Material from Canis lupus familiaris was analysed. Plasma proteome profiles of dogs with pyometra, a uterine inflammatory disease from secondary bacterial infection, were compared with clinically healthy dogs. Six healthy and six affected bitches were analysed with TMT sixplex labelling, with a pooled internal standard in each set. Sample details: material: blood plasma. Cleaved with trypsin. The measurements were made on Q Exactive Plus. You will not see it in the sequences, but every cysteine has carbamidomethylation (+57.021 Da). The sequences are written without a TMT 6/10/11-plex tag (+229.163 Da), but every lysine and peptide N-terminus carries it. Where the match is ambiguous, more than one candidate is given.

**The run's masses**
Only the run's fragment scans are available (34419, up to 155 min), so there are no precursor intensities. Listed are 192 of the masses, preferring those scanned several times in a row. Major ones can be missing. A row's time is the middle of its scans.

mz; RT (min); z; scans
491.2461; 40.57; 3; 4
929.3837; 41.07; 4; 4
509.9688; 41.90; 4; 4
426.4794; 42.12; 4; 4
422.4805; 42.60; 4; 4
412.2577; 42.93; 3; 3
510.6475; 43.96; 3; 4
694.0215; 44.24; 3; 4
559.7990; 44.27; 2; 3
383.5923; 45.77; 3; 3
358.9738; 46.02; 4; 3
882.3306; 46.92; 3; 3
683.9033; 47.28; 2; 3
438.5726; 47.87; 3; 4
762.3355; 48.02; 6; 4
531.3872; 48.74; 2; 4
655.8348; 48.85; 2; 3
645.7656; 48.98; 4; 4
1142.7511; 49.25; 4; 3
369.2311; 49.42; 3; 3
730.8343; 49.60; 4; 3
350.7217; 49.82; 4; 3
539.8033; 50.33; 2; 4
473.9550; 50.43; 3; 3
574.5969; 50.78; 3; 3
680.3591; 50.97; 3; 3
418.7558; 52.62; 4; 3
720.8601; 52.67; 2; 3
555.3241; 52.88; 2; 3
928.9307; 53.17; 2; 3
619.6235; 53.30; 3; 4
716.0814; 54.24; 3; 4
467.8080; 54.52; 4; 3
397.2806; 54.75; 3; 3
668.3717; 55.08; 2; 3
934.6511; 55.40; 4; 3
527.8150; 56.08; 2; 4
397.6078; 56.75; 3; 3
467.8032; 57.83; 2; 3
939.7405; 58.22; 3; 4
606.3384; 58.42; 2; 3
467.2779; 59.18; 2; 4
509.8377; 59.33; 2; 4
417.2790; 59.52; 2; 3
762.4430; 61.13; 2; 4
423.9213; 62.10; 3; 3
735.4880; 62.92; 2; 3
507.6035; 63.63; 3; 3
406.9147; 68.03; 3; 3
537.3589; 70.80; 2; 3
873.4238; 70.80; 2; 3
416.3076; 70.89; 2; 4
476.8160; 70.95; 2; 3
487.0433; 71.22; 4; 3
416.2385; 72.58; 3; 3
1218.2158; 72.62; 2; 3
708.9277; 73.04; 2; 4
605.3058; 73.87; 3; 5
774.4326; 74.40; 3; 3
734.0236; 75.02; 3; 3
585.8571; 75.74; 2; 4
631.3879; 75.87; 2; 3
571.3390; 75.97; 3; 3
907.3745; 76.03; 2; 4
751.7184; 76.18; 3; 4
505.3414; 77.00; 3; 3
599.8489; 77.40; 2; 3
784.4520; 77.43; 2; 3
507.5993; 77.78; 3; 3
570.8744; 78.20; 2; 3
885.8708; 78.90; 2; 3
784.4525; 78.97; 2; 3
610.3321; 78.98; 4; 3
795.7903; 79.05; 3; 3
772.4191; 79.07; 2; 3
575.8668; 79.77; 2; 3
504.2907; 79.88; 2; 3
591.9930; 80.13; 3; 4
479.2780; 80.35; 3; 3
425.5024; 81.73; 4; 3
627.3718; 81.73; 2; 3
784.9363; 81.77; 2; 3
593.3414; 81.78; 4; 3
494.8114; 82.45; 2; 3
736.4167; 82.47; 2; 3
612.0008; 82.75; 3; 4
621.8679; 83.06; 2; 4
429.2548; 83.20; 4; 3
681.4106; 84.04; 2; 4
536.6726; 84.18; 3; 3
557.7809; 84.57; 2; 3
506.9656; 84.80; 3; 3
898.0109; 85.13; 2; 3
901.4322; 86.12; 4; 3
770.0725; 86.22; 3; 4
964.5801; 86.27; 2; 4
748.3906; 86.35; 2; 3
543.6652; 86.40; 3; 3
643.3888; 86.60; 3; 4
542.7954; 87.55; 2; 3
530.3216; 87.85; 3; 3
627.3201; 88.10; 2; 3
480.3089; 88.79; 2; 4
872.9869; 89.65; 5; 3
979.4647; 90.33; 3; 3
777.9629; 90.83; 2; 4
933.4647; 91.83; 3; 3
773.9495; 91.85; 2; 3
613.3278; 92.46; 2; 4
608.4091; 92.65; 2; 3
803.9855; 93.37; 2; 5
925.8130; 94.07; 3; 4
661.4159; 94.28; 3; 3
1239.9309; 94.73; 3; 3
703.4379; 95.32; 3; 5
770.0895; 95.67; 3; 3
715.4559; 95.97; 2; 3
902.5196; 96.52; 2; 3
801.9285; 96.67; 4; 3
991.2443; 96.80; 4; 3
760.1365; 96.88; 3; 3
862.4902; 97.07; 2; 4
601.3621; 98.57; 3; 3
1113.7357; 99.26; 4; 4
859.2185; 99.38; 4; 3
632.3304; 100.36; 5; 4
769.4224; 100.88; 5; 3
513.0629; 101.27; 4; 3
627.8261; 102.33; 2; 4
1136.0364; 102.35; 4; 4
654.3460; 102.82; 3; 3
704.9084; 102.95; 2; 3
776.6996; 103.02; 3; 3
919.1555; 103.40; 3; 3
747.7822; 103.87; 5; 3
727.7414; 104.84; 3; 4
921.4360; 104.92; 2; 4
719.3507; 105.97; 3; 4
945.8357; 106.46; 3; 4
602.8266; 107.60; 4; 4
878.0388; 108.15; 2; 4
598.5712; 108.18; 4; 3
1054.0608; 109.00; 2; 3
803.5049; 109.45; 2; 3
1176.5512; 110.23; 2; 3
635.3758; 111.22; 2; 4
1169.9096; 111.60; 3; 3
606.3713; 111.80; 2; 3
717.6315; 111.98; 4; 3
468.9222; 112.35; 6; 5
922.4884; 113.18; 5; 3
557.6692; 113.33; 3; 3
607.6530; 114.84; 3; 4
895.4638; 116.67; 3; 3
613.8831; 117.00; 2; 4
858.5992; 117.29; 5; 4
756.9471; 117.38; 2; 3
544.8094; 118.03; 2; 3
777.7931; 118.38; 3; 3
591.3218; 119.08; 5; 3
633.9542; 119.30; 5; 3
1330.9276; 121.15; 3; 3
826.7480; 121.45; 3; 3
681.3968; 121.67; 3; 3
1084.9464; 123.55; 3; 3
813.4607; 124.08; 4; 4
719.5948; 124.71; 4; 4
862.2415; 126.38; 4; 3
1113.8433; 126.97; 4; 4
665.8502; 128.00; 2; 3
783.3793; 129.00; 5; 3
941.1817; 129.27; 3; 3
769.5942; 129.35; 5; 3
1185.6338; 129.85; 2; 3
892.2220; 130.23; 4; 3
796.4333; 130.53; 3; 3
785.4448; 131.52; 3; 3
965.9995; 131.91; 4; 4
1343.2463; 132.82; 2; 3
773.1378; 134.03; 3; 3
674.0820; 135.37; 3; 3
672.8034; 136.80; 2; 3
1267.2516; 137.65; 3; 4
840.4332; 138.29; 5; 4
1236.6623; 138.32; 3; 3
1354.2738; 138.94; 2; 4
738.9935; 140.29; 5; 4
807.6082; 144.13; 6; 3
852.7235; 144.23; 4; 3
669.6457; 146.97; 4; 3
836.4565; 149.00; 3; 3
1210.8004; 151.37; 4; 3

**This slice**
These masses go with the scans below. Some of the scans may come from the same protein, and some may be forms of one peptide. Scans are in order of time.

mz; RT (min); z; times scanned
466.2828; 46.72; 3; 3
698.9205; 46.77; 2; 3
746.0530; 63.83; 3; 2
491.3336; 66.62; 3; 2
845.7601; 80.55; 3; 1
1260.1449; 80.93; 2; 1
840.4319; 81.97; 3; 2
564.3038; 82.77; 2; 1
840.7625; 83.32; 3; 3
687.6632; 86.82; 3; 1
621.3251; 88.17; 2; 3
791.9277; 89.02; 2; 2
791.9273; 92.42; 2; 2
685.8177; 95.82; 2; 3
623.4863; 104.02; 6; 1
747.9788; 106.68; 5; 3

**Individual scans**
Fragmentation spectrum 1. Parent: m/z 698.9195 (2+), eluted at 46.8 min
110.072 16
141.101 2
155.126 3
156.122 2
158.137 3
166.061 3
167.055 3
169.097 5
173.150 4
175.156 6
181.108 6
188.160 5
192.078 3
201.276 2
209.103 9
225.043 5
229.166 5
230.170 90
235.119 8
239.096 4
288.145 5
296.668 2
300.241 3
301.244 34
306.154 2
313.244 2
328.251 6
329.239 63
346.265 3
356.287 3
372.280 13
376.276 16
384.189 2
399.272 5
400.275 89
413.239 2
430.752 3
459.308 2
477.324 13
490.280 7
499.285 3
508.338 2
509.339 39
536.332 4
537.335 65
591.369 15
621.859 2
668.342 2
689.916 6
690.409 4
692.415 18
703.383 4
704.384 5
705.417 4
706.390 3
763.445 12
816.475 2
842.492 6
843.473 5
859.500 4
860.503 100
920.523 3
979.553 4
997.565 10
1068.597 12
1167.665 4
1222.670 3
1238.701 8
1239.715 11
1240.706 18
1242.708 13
Peptide matches: {"VAHPATNTK": "secure"}
Peak labels: 376.276 -> y1 | 477.324 -> y2 | 591.369 -> y3 | 692.415 -> y4 | 763.445 -> y5 | 860.503 -> y6 | 430.752 -> y6++ | 997.565 -> y7 | 499.285 -> y7++ | 1068.597 -> y8 | 329.239 -> b1 | 400.275 -> b2 | 537.335 -> b3 | 920.523 -> b7 | 842.492 -> y6-H2O | 843.473 -> y6-NH3 | 979.553 -> y7-H2O | 490.280 -> y7-H2O++ | 301.244 -> a1 | 372.280 -> a2 | 509.339 -> a3 | 689.916 -> parent-H2O++ | 690.409 -> parent-NH3++ | 141.101 -> internal PA-CO | 169.097 -> internal PA | 181.108 -> internal AH-CO | 209.103 -> internal AH | 235.119 -> internal HP | 306.154 -> internal AHP | 384.189 -> internal PATN | 110.072 -> immonium H | 230.170 -> whole tag

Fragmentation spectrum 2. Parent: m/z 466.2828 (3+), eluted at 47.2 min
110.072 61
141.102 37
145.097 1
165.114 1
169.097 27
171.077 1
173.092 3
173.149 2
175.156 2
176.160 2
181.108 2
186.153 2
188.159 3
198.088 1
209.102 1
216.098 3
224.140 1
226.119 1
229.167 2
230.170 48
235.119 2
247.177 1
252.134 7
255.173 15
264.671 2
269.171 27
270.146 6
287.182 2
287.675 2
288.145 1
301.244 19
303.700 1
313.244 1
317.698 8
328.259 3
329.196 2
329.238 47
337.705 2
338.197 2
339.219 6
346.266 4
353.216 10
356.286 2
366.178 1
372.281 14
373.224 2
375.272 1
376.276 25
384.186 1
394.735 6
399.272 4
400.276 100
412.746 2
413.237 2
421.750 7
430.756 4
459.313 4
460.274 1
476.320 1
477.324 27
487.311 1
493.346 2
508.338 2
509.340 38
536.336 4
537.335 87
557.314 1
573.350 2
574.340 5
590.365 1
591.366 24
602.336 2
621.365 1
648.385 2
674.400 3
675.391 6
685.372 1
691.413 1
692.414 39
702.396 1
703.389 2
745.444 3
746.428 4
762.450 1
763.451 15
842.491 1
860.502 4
The same neutral mass as scan 1, in a different charge state and at about the same time. Shared peaks include scan 1's b3, y1, y2, y3, y4, y5, y6 and y6++.
Peptide matches: {"VAHPATNTK": "secure"}
Peak labels: 376.276 -> y1 | 477.324 -> y2 | 591.366 -> y3 | 692.414 -> y4 | 763.451 -> y5 | 860.502 -> y6 | 430.756 -> y6++ | 329.238 -> b1 | 400.276 -> b2 | 537.335 -> b3 | 269.171 -> b3++ | 317.698 -> b4++ | 353.216 -> b5++ | 459.313 -> y2-H2O | 573.350 -> y3-H2O | 574.340 -> y3-NH3 | 287.182 -> y3-H2O++ | 287.675 -> y3-NH3++ | 674.400 -> y4-H2O | 675.391 -> y4-NH3 | 337.705 -> y4-H2O++ | 338.197 -> y4-NH3++ | 745.444 -> y5-H2O | 746.428 -> y5-NH3 | 373.224 -> y5-H2O++ | 842.491 -> y6-H2O | 421.750 -> y6-H2O++ | 394.735 -> b6-H2O++ | 301.244 -> a1 | 372.281 -> a2 | 509.340 -> a3 | 460.274 -> parent-H2O+++ | 141.102 -> internal PA-CO | 145.097 -> internal AT-CO | 169.097 -> internal PA | 173.092 -> internal AT | 181.108 -> internal AH-CO | 198.088 -> internal TN-H2O | 209.102 -> internal AH | 216.098 -> internal TN | 235.119 -> internal HP | 252.134 -> internal PAT-H2O | 270.146 -> internal PAT | 384.186 -> internal PATN | 110.072 -> immonium H | 230.170 -> whole tag

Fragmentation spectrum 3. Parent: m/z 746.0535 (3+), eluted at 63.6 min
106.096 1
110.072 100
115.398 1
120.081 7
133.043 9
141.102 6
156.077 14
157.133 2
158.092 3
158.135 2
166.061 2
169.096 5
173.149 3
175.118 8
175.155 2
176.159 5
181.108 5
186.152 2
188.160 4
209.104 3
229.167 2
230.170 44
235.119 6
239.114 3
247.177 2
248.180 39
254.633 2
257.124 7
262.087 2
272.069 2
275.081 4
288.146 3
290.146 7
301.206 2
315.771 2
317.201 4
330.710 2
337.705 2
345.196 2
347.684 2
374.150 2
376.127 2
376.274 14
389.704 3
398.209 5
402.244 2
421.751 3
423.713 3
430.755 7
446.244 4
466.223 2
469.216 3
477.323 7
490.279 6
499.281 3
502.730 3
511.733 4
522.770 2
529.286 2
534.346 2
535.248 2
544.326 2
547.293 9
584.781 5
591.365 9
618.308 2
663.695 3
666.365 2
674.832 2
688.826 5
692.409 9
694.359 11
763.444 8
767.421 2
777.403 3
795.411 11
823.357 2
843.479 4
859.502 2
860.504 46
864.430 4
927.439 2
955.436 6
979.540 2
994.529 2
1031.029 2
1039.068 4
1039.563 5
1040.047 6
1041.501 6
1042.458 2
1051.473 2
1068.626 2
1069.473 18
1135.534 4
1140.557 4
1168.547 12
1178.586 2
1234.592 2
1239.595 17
Relative to scan 2, the neutral mass is about 839.31 Da heavier. The peaks in common include scan 2's y1, y2, y3, y4, y5, y6 and y6++. Shifted by that mass, divided by the ion's charge: that scan's b1 to 1168.547 (b8 here), b2 to 1239.595 (b9 here), b3++ to 688.826 (b10++ here).
Peptide matches: {"SETFTCNVAHPATNTK": "secure"}
Peak labels: 376.274 -> y1 | 477.323 -> y2 | 591.365 -> y3 | 692.409 -> y4 | 763.444 -> y5 | 860.504 -> y6 | 430.755 -> y6++ | 499.281 -> y7++ | 317.201 -> b1 | 446.244 -> b2 | 547.293 -> b3 | 694.359 -> b4 | 795.411 -> b5 | 955.436 -> b6 | 1069.473 -> b7 | 1168.547 -> b8 | 1239.595 -> b9 | 688.826 -> b10++ | 337.705 -> y4-H2O++ | 843.479 -> y6-NH3 | 421.751 -> y6-H2O++ | 979.540 -> y7-H2O | 490.279 -> y7-H2O++ | 529.286 -> b3-H2O | 777.403 -> b5-H2O | 1051.473 -> b7-H2O | 666.365 -> a4 | 927.439 -> a6 | 1140.557 -> a8 | 141.102 -> internal PA-CO | 169.096 -> internal PA | 181.108 -> internal AH-CO | 209.104 -> internal AH | 235.119 -> internal HP | 262.087 -> internal TC | 275.081 -> internal CN | 374.150 -> internal CNV | 376.127 -> internal TCN | 110.072 -> immonium H | 120.081 -> immonium F | 133.043 -> immonium C(cam) | 230.170 -> whole tag

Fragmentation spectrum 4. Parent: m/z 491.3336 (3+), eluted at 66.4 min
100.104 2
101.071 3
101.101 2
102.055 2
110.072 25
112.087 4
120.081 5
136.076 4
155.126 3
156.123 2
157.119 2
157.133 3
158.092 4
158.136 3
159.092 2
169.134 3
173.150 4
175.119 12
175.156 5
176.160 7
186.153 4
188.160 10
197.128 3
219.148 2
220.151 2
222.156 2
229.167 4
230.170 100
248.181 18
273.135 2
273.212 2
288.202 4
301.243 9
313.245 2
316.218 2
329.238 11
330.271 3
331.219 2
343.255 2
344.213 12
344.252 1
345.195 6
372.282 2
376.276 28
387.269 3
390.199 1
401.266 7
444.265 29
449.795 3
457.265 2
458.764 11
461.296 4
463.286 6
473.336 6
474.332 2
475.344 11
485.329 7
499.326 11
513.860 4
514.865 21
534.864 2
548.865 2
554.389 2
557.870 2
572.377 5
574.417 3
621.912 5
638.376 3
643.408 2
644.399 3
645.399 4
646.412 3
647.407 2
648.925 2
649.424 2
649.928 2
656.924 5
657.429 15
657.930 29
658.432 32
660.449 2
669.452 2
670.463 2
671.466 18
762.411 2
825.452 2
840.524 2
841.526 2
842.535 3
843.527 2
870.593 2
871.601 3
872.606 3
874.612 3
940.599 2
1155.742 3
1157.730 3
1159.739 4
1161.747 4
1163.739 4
Peptide matches: {"VDKPVVK": "secure"}
Peak labels: 376.276 -> y1 | 475.344 -> y2 | 574.417 -> y3 | 671.466 -> y4 | 514.865 -> y5++ | 572.377 -> y6++ | 329.238 -> b1 | 444.265 -> b2 | 401.266 -> b3++ | 449.795 -> b4++ | 499.326 -> b5++ | 548.865 -> b6++ | 301.243 -> a1 | 485.329 -> parent-H2O+++ | 554.389 -> internal KPV | 230.170 -> whole tag

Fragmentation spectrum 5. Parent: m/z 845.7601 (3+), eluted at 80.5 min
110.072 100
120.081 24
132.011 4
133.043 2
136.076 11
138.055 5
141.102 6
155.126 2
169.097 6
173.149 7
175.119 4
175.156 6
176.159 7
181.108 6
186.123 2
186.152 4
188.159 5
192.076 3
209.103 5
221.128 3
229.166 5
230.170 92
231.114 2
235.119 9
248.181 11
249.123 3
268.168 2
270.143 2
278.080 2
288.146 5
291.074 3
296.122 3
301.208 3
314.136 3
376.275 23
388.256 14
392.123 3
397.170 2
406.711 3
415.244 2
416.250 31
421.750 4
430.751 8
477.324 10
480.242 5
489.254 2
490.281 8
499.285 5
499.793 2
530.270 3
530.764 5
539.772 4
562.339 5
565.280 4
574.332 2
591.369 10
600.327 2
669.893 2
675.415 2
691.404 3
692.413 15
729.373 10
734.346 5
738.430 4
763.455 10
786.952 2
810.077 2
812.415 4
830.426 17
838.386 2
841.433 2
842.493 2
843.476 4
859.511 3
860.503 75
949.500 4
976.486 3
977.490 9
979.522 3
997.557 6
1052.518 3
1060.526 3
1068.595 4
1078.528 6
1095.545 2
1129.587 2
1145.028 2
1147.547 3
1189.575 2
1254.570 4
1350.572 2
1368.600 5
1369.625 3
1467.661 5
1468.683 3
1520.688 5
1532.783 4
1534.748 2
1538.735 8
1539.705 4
Peptide matches: no peptide assigned

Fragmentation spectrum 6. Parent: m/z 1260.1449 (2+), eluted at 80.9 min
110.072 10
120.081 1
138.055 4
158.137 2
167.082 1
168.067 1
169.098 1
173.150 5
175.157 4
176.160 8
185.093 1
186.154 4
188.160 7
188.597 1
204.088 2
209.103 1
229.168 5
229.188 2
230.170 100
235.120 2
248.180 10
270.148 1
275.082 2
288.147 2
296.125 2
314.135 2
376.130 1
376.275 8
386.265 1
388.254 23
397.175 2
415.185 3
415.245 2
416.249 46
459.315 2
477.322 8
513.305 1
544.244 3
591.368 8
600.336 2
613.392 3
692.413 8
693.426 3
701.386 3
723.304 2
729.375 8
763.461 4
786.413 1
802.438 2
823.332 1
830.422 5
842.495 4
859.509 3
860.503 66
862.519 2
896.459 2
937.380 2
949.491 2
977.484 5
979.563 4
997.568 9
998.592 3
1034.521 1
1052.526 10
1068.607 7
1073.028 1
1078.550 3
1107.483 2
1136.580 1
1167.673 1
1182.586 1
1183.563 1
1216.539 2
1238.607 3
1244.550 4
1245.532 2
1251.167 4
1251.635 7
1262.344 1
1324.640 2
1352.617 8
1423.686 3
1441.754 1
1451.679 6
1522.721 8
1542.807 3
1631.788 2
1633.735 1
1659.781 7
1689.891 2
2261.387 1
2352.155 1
Relative to scan 3, this peptide measures about 283.14 Da heavier. The peaks in common include that scan's y1, y2, y3, y4, y5 and y6. Shifted by that mass: that scan's b1 to 600.336 (b3 here), b2 to 729.375 (b4 here), b3 to 830.422 (b5 here), b4 to 977.484 (b6 here), b5 to 1078.550 (b7 here).
Peptide matches: {"WPSETFTCNVAHPATNTK": "secure"}
Peak labels: 376.275 -> y1 | 477.322 -> y2 | 591.368 -> y3 | 692.413 -> y4 | 763.461 -> y5 | 860.503 -> y6 | 997.568 -> y7 | 1068.607 -> y8 | 1167.673 -> y9 | 1441.754 -> y11 | 1542.807 -> y12 | 1689.891 -> y13 | 1052.526 -> y17++ | 416.249 -> b1 | 513.305 -> b2 | 600.336 -> b3 | 729.375 -> b4 | 830.422 -> b5 | 977.484 -> b6 | 1078.550 -> b7 | 1352.617 -> b9 | 1451.679 -> b10 | 1522.721 -> b11 | 1659.781 -> b12 | 459.315 -> y2-H2O | 842.495 -> y6-H2O | 979.563 -> y7-H2O | 388.254 -> a1 | 701.386 -> a4 | 1423.686 -> a10 | 1631.788 -> a12 | 1251.635 -> parent-NH3++ | 167.082 -> internal PS-H2O | 169.098 -> internal PA | 185.093 -> internal PS | 209.103 -> internal AH | 235.120 -> internal HP | 275.082 -> internal CN | 296.125 -> internal PSE-H2O | 314.135 -> internal PSE | 376.130 -> internal TCN | 415.185 -> internal PSET | 110.072 -> immonium H | 120.081 -> immonium F | 230.170 -> whole tag

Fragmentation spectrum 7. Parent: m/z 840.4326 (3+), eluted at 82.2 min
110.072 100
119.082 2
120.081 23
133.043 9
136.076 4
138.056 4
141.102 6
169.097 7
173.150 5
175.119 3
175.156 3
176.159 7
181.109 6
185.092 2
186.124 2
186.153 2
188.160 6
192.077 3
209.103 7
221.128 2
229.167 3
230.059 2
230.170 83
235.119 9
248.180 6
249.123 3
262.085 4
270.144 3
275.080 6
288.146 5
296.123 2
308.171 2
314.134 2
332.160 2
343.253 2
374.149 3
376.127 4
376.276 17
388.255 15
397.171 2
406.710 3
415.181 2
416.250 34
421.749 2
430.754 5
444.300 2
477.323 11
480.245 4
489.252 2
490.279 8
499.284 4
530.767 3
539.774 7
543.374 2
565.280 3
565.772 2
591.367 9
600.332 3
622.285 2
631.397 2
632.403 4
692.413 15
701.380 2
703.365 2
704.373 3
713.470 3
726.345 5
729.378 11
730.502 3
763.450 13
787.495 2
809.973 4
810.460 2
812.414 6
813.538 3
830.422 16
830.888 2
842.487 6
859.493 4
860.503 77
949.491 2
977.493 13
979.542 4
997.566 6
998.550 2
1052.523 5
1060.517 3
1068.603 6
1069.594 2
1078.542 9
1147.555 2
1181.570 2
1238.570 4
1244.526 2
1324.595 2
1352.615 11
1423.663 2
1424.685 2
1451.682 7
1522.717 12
Same neutral mass as scan 6, in a different charge state. Shared peaks include scan 6's y2, y3, y4, y5, y6, y7, y8 and y17++.
Peptide matches: {"WPSETFTCNVAHPATNTK": "secure"}
Peak labels: 376.276 -> y1 | 477.323 -> y2 | 591.367 -> y3 | 692.413 -> y4 | 763.450 -> y5 | 860.503 -> y6 | 430.754 -> y6++ | 997.566 -> y7 | 499.284 -> y7++ | 1068.603 -> y8 | 1052.523 -> y17++ | 416.250 -> b1 | 600.332 -> b3 | 729.378 -> b4 | 830.422 -> b5 | 977.493 -> b6 | 1078.542 -> b7 | 1238.570 -> b8 | 1352.615 -> b9 | 1451.682 -> b10 | 1522.717 -> b11 | 842.487 -> y6-H2O | 421.749 -> y6-H2O++ | 979.542 -> y7-H2O | 490.279 -> y7-H2O++ | 812.414 -> b5-H2O | 388.255 -> a1 | 701.380 -> a4 | 949.491 -> a6 | 141.102 -> internal PA-CO | 169.097 -> internal PA | 181.109 -> internal AH-CO | 185.092 -> internal PS | 209.103 -> internal AH | 221.128 -> internal TF-CO | 235.119 -> internal HP | 249.123 -> internal TF | 262.085 -> internal TC | 270.144 -> internal PAT | 275.080 -> internal CN | 296.123 -> internal PSE-H2O | 308.171 -> internal VAH | 314.134 -> internal PSE | 374.149 -> internal CNV | 376.127 -> internal TCN | 415.181 -> internal PSET | 110.072 -> immonium H | 120.081 -> immonium F | 133.043 -> immonium C(cam) | 230.170 -> whole tag

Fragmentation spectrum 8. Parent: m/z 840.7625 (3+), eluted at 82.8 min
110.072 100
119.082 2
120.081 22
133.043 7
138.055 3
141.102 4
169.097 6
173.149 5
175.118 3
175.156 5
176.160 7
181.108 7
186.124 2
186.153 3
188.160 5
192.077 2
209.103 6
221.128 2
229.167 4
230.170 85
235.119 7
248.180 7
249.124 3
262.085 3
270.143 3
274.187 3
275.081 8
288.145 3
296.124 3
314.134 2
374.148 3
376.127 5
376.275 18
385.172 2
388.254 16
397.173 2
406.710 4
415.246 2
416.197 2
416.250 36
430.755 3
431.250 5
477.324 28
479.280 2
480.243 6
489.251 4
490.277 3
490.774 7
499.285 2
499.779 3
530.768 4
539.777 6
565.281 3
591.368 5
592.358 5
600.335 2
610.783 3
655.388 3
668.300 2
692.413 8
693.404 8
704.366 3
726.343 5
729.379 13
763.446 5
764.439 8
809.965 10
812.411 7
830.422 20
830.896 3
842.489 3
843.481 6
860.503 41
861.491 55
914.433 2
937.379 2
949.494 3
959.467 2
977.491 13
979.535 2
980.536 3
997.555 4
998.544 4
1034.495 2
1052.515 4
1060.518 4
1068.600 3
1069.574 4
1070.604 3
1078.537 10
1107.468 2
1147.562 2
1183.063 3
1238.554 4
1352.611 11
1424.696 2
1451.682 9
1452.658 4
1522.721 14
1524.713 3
Peptide matches: {"WPSETFTCNVAHPATNTK selected as M+1": "probable"}
Peak labels: 376.275 -> y1 | 477.324 -> y2 | 591.368 -> y3 | 692.413 -> y4 | 763.446 -> y5 | 860.503 -> y6 | 430.755 -> y6++ | 997.555 -> y7 | 499.285 -> y7++ | 1068.600 -> y8 | 1052.515 -> y17++ | 416.250 -> b1 | 600.335 -> b3 | 729.379 -> b4 | 830.422 -> b5 | 977.491 -> b6 | 1078.537 -> b7 | 1238.554 -> b8 | 1352.611 -> b9 | 1451.682 -> b10 | 1522.721 -> b11 | 914.433 -> b14++ | 842.489 -> y6-H2O | 843.481 -> y6-NH3 | 980.536 -> y7-NH3 | 490.277 -> y7-H2O++ | 490.774 -> y7-NH3++ | 1424.696 -> y11-NH3 | 812.411 -> b5-H2O | 959.467 -> b6-H2O | 1060.518 -> b7-H2O | 388.254 -> a1 | 949.494 -> a6 | 141.102 -> internal PA-CO | 169.097 -> internal PA | 181.108 -> internal AH-CO | 209.103 -> internal AH | 221.128 -> internal TF-CO | 235.119 -> internal HP | 249.124 -> internal TF | 262.085 -> internal TC | 270.143 -> internal PAT | 275.081 -> internal CN | 296.124 -> internal PSE-H2O | 314.134 -> internal PSE | 374.148 -> internal CNV | 376.127 -> internal TCN | 110.072 -> immonium H | 120.081 -> immonium F | 133.043 -> immonium C(cam) | 230.170 -> whole tag

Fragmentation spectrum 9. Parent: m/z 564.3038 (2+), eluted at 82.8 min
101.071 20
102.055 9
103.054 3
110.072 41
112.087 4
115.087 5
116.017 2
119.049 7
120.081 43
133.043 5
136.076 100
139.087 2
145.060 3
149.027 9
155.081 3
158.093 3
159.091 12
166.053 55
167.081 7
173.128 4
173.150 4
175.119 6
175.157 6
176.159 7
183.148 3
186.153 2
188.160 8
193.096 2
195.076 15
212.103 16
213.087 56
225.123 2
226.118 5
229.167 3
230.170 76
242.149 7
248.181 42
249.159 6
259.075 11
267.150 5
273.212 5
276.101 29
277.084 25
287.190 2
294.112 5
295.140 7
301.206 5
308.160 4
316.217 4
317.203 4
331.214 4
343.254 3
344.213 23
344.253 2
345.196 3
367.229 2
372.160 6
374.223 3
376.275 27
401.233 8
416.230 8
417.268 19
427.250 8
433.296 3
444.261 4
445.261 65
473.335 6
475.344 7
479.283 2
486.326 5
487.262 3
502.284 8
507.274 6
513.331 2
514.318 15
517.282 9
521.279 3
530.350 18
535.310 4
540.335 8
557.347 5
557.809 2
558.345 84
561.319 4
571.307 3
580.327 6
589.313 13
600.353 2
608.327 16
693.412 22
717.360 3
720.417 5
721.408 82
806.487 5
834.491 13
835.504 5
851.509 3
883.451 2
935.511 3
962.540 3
Peptide matches: {"NTLYLQM[Oxidation]": "secure"}
Peak labels: 166.053 -> y1 | 294.112 -> y2 | 344.213 -> b1 | 445.261 -> b2 | 558.345 -> b3 | 721.408 -> b4 | 834.491 -> b5 | 102.055 -> y1-CH4SO | 276.101 -> y2-H2O | 277.084 -> y2-NH3 | 427.250 -> b2-H2O | 540.335 -> b3-H2O | 316.217 -> a1 | 417.268 -> a2 | 530.350 -> a3 | 693.412 -> a4 | 242.149 -> internal LQ | 101.071 -> immonium Q | 136.076 -> immonium Y | 230.170 -> whole tag

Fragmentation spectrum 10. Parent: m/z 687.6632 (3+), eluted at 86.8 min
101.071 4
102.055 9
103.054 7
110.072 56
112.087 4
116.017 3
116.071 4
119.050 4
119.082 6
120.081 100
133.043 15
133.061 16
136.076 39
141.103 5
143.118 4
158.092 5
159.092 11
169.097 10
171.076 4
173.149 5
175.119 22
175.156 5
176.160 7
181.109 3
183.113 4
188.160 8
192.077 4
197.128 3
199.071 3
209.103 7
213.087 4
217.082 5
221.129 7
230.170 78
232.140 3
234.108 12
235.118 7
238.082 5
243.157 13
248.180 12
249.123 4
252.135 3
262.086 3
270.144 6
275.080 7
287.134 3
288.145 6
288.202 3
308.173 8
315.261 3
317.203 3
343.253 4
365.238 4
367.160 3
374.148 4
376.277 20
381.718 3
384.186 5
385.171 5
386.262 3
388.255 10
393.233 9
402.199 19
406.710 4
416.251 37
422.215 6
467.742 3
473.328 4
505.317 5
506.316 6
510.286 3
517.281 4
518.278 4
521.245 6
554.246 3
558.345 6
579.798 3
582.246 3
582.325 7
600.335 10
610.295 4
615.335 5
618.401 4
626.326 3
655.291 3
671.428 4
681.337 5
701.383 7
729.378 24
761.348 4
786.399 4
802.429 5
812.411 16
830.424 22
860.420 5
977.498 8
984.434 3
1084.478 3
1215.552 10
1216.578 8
Compared with scan 6, the neutral mass is about 458.31 Da lighter. Recurring here: scan 6's b1, b3, b4, b5 and b6. Moved by the same mass: that scan's y3 to 133.061 (y1 here), y4 to 234.108 (y2 here), y6 to 402.199 (y4 here), y8 to 610.295 (y6 here), y12 to 1084.478 (y10 here).
Peptide matches: {"WPSETFTCNVAHPATN": "secure"}
Peak labels: 133.061 -> y1 | 234.108 -> y2 | 402.199 -> y4 | 610.295 -> y6 | 1084.478 -> y10 | 416.251 -> b1 | 600.335 -> b3 | 729.378 -> b4 | 830.424 -> b5 | 977.498 -> b6 | 217.082 -> y2-NH3 | 287.134 -> y3-H2O | 384.186 -> y4-H2O | 385.171 -> y4-NH3 | 521.245 -> y5-H2O | 582.325 -> b3-H2O | 812.411 -> b5-H2O | 388.255 -> a1 | 701.383 -> a4 | 802.429 -> a5 | 141.103 -> internal PA-CO | 169.097 -> internal PA | 181.109 -> internal AH-CO | 209.103 -> internal AH | 221.129 -> internal TF-CO | 235.118 -> internal HP | 249.123 -> internal TF | 252.135 -> internal PAT-H2O | 262.086 -> internal TC | 270.144 -> internal PAT | 275.080 -> internal CN | 308.173 -> internal VAH | 374.148 -> internal CNV | 422.215 -> internal NVAH | 102.055 -> immonium E | 110.072 -> immonium H | 120.081 -> immonium F | 133.043 -> immonium C(cam) | 159.092 -> immonium W | 230.170 -> whole tag

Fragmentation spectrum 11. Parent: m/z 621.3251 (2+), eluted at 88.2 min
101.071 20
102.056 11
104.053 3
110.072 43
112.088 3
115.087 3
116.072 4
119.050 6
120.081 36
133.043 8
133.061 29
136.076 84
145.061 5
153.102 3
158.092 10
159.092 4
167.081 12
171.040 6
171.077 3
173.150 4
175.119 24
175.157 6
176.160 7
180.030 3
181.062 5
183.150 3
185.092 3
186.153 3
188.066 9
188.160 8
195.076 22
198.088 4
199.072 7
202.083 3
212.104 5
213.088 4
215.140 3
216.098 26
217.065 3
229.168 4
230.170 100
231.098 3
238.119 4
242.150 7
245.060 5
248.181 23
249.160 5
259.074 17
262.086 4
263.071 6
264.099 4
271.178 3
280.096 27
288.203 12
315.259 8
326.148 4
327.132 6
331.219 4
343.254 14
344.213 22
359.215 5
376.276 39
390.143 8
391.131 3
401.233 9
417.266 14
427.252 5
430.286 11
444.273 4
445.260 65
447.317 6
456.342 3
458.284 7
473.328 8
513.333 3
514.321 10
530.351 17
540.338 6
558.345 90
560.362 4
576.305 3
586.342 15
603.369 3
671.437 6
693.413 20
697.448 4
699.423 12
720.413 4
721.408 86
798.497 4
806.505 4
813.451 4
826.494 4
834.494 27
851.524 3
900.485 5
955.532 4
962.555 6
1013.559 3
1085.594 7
Against scan 9, this peptide measures about 114.04 Da heavier. Recurring here: scan 9's b1, b2, b3, b4 and b5. Moved by the same mass: that scan's y1 to 280.096 (y2 here).
Peptide matches: {"NTLYLQM[Oxidation]N": "secure"}
Peak labels: 133.061 -> y1 | 280.096 -> y2 | 344.213 -> b1 | 445.260 -> b2 | 558.345 -> b3 | 721.408 -> b4 | 834.494 -> b5 | 962.555 -> b6 | 216.098 -> y2-CH4SO | 262.086 -> y2-H2O | 263.071 -> y2-NH3 | 390.143 -> y3-H2O | 391.131 -> y3-NH3 | 427.252 -> b2-H2O | 540.338 -> b3-H2O | 417.266 -> a2 | 530.351 -> a3 | 693.413 -> a4 | 101.071 -> immonium Q | 104.053 -> immonium M | 136.076 -> immonium Y | 230.170 -> whole tag

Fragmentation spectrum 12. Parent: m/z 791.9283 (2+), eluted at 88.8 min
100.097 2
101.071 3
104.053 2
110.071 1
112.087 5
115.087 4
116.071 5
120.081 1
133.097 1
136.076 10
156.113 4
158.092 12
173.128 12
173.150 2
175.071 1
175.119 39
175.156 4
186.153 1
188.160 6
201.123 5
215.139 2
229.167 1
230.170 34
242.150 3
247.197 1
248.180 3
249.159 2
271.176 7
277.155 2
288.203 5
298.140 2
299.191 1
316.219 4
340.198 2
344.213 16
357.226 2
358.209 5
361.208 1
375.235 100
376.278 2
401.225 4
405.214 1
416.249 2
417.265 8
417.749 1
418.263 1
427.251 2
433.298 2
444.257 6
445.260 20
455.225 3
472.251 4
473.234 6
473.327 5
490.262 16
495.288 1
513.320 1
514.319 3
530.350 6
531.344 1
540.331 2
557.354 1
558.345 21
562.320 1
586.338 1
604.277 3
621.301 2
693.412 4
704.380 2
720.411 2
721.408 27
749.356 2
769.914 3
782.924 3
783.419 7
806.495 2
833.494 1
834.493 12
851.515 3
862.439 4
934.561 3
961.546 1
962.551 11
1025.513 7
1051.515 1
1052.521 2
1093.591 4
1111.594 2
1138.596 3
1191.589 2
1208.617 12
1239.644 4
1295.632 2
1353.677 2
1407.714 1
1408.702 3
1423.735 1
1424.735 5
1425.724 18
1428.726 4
Relative to scan 11, this peptide measures about 341.21 Da heavier. The peaks in common include scan 11's b1, b2, b3, b4, b5 and b6. Shifted by that mass: that scan's y2 to 621.301 (y5 here).
Peptide matches: {"NTLYLQMN[Deamidated]SLR": "secure"}
Peak labels: 175.119 -> y1 | 288.203 -> y2 | 375.235 -> y3 | 490.262 -> y4 | 621.301 -> y5 | 749.356 -> y6 | 862.439 -> y7 | 1025.513 -> y8 | 1138.596 -> y9 | 1239.644 -> y10 | 344.213 -> b1 | 445.260 -> b2 | 558.345 -> b3 | 721.408 -> b4 | 834.493 -> b5 | 962.551 -> b6 | 1093.591 -> b7 | 1208.617 -> b8 | 158.092 -> y1-NH3 | 271.176 -> y2-NH3 | 357.226 -> y3-H2O | 358.209 -> y3-NH3 | 472.251 -> y4-H2O | 473.234 -> y4-NH3 | 604.277 -> y5-NH3 | 427.251 -> b2-H2O | 540.331 -> b3-H2O | 704.380 -> b4-NH3 | 1191.589 -> b8-NH3 | 316.219 -> a1 | 417.265 -> a2 | 530.350 -> a3 | 693.412 -> a4 | 806.495 -> a5 | 934.561 -> a6 | 782.924 -> parent-H2O++ | 783.419 -> parent-NH3++ | 173.128 -> internal SL-CO | 201.123 -> internal SL | 215.139 -> internal TL | 242.150 -> internal LQ | 249.159 -> internal LY-CO | 277.155 -> internal LY | 405.214 -> internal YLQ | 101.071 -> immonium Q | 104.053 -> immonium M | 112.087 -> immonium R-NH3 | 136.076 -> immonium Y | 230.170 -> whole tag

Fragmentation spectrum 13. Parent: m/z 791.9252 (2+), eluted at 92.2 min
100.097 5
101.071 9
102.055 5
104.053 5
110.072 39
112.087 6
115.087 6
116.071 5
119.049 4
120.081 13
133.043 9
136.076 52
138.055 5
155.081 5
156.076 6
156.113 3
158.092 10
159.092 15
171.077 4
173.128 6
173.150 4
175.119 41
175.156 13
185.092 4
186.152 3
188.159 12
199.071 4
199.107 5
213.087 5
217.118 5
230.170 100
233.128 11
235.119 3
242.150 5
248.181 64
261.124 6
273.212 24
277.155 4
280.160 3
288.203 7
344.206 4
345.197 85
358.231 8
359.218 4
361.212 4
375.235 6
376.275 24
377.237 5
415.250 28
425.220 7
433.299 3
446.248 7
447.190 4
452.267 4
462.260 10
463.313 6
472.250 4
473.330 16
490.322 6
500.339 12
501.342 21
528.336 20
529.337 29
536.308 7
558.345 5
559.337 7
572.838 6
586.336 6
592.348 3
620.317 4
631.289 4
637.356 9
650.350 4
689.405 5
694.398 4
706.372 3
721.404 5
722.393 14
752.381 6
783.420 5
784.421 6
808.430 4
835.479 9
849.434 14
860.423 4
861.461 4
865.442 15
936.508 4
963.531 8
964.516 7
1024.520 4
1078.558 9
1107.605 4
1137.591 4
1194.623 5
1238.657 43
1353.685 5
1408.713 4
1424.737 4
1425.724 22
Same precursor as scan 12, but 3 min later. A modification may sit on another residue here, which would move the fragments between the two sites. Recurring here: scan 12's y1, y2 and y3.
Peptide matches: {"N[Deamidated]TLYLQMNSLR": "secure"}
Peak labels: 175.119 -> y1 | 288.203 -> y2 | 375.235 -> y3 | 620.317 -> y5 | 861.461 -> y7 | 1024.520 -> y8 | 1137.591 -> y9 | 1238.657 -> y10 | 345.197 -> b1 | 446.248 -> b2 | 559.337 -> b3 | 722.393 -> b4 | 835.479 -> b5 | 963.531 -> b6 | 1408.713 -> b10 | 158.092 -> y1-NH3 | 472.250 -> y4-NH3 | 694.398 -> a4 | 783.420 -> parent-NH3++ | 101.071 -> immonium Q | 104.053 -> immonium M | 112.087 -> immonium R-NH3 | 136.076 -> immonium Y | 230.170 -> whole tag

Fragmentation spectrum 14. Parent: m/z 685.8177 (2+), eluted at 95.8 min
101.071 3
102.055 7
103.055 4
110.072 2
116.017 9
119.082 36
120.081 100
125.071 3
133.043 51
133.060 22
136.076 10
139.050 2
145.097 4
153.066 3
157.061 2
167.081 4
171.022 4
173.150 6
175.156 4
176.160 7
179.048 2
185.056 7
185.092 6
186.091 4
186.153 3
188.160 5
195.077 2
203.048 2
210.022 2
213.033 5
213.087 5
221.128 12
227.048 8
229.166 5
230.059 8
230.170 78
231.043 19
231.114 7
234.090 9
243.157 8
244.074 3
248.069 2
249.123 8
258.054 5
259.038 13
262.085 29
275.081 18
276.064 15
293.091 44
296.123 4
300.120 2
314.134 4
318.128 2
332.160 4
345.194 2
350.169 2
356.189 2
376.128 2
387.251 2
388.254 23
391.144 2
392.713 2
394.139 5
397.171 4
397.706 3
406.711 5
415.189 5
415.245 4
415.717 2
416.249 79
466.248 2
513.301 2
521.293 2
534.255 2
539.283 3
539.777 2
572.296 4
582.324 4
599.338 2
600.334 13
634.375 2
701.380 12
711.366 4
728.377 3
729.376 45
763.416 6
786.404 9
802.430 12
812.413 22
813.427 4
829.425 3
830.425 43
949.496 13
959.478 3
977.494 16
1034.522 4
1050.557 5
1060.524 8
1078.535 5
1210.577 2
Relative to scan 10, this peptide measures about 690.35 Da lighter. Recurring here: scan 10's b1, b3, b4, b5, b6 and y1. Moved by the same mass: scan 10's y10 to 394.139 (y3 here).
Peptide matches: {"WPSETFTCN": "secure"}
Peak labels: 133.060 -> y1 | 293.091 -> y2 | 394.139 -> y3 | 416.249 -> b1 | 513.301 -> b2 | 600.334 -> b3 | 729.376 -> b4 | 830.425 -> b5 | 977.494 -> b6 | 1078.535 -> b7 | 275.081 -> y2-H2O | 276.064 -> y2-NH3 | 376.128 -> y3-H2O | 582.324 -> b3-H2O | 711.366 -> b4-H2O | 812.413 -> b5-H2O | 959.478 -> b6-H2O | 1060.524 -> b7-H2O | 388.254 -> a1 | 701.380 -> a4 | 802.430 -> a5 | 949.496 -> a6 | 167.081 -> internal PS-H2O | 185.092 -> internal PS | 221.128 -> internal TF-CO | 231.114 -> internal TF-H2O | 234.090 -> internal TC-CO | 244.074 -> internal TC-H2O | 249.123 -> internal TF | 262.085 -> internal TC | 296.123 -> internal PSE-H2O | 300.120 -> internal SET-H2O | 314.134 -> internal PSE | 318.128 -> internal SET | 332.160 -> internal TFT-H2O | 350.169 -> internal TFT | 102.055 -> immonium E | 120.081 -> immonium F | 133.043 -> immonium C(cam) | 230.170 -> whole tag

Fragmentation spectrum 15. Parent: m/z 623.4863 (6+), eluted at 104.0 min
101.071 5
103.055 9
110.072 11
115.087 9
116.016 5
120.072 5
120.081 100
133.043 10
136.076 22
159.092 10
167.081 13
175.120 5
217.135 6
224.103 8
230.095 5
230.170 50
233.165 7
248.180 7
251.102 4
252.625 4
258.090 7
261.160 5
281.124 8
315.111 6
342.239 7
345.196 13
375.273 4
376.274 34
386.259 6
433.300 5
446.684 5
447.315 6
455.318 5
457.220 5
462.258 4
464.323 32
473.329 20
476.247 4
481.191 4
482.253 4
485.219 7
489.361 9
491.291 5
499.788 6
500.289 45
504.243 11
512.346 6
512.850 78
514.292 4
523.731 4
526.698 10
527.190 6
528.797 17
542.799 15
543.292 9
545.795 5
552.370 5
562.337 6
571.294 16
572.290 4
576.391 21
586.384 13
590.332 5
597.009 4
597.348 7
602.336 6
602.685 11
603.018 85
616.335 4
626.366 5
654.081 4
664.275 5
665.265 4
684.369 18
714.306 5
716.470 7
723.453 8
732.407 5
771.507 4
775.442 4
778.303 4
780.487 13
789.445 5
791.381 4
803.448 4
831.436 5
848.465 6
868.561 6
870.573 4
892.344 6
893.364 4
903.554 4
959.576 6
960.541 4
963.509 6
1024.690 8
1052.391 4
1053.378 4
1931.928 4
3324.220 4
Peptide matches: {"CNCNNCPCPGCGLLGGPSVFIFPPKPK selected as M+1": "probable"}
Peak labels: 376.274 -> y1 | 473.329 -> y2 | 464.323 -> y4++ | 1024.690 -> y5 | 512.850 -> y5++ | 342.239 -> y5+++ | 586.384 -> y6++ | 716.470 -> y8++ | 504.243 -> b2 | 664.275 -> b3 | 1052.391 -> b6 | 455.318 -> y2-H2O | 476.247 -> a2 | 315.111 -> internal CPG | 485.219 -> internal PGCGL | 552.370 -> internal PPK | 120.081 -> immonium F | 133.043 -> immonium C(cam) | 230.170 -> whole tag

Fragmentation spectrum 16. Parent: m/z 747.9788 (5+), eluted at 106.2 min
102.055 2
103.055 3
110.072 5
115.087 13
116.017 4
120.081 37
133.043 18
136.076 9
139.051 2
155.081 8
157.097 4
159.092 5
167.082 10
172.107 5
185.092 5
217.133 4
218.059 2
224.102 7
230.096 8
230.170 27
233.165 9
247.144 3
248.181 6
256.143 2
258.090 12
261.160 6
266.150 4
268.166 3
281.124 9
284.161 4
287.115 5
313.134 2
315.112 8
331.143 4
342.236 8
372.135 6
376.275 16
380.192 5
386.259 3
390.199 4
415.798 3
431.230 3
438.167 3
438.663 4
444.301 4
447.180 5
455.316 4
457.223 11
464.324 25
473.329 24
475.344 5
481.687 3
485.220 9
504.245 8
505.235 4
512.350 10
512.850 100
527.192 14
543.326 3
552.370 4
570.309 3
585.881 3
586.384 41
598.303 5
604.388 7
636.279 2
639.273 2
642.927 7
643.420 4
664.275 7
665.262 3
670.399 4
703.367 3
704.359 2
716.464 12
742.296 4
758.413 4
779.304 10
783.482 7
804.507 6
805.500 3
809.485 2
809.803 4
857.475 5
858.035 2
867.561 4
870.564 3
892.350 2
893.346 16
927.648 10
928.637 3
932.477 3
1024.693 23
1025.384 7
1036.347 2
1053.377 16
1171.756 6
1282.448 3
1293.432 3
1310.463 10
Peptide matches: {"CNCN[Deamidated]NCPCPGCGLLGGPSVFIFPPKPK": "probable", "CN[Deamidated]CNNCPCPGCGLLGGPSVFIFPPKPK": "outside chance"}
The fragments leave the site open.
Peak labels, taking the likeliest candidate: 376.275 -> y1 | 473.329 -> y2 | 415.798 -> y3++ | 927.648 -> y4 | 464.324 -> y4++ | 1024.693 -> y5 | 512.850 -> y5++ | 342.236 -> y5+++ | 1171.756 -> y6 | 586.384 -> y6++ | 642.927 -> y7++ | 716.464 -> y8++ | 858.035 -> y11++ | 390.199 -> b1 | 504.245 -> b2 | 664.275 -> b3 | 779.304 -> b4 | 893.346 -> b5 | 1053.377 -> b6 | 1310.463 -> b8 | 455.316 -> y2-H2O | 1036.347 -> b6-NH3 | 1293.432 -> b8-NH3 | 636.279 -> a3 | 1025.384 -> a6 | 155.081 -> internal PG | 157.097 -> internal PS-CO | 167.082 -> internal PS-H2O | 185.092 -> internal PS | 218.059 -> internal GC | 230.096 -> internal CP-CO | 233.165 -> internal FI-CO | 247.144 -> internal VF | 258.090 -> internal CP | 261.160 -> internal FI | 266.150 -> internal PSV-H2O | 284.161 -> internal PSV | 315.112 -> internal CPG | 331.143 -> internal CGL | 372.135 -> internal NCP | 431.230 -> internal PSVF | 485.220 -> internal PGCGL | 552.370 -> internal PPK | 598.303 -> internal PGCGLL | 120.081 -> immonium F | 133.043 -> immonium C(cam) | 230.170 -> whole tag

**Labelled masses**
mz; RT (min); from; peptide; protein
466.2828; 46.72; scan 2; VAHPATNTK; Ig-like domain-containing protein (A0A8I3P2N6)
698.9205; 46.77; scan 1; VAHPATNTK; Ig-like domain-containing protein (A0A8I3P2N6)
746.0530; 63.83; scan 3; SETFTCNVAHPATNTK; Ig-like domain-containing protein (A0A8I3P2N6)
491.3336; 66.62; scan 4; VDKPVVK; Ig-like domain-containing protein (A0A8I3P2N6)
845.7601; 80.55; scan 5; not assigned; -
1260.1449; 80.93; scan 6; WPSETFTCNVAHPATNTK; Ig-like domain-containing protein (A0A8I3P2N6)
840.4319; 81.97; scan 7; WPSETFTCNVAHPATNTK; Ig-like domain-containing protein (A0A8I3P2N6)
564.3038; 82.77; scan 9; NTLYLQM[Oxidation]; Ig-like domain-containing protein (A0A8I3P2N6)
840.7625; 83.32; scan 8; WPSETFTCNVAHPATNTK selected as M+1; Ig-like domain-containing protein (A0A8I3P2N6)
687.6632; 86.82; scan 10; WPSETFTCNVAHPATN; Ig-like domain-containing protein (A0A8I3P2N6)
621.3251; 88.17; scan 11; NTLYLQM[Oxidation]N; Ig-like domain-containing protein (A0A8I3P2N6)
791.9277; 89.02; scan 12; NTLYLQMN[Deamidated]SLR; Ig-like domain-containing protein (A0A8I3P2N6)
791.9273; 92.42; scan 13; N[Deamidated]TLYLQMNSLR; Ig-like domain-containing protein (A0A8I3P2N6)
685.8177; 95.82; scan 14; WPSETFTCN; Ig-like domain-containing protein (A0A8I3P2N6)
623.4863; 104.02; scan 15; CNCNNCPCPGCGLLGGPSVFIFPPKPK selected as M+1; Ig-like domain-containing protein (A0A8I3P2N6)
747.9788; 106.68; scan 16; CNCN[Deamidated]NCPCPGCGLLGGPSVFIFPPKPK (site uncertain); Ig-like domain-containing protein (A0A8I3P2N6)

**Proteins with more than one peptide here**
- Scans 1, 2, 3, 4, 6, 7, 8, 9, 10, 11, 12, 13, 14, 15 and 16: 10 peptides of Ig-like domain-containing protein (A0A8I3P2N6). These scans cover residues 96-106, 215-239 and 245-271 of its 472 residues.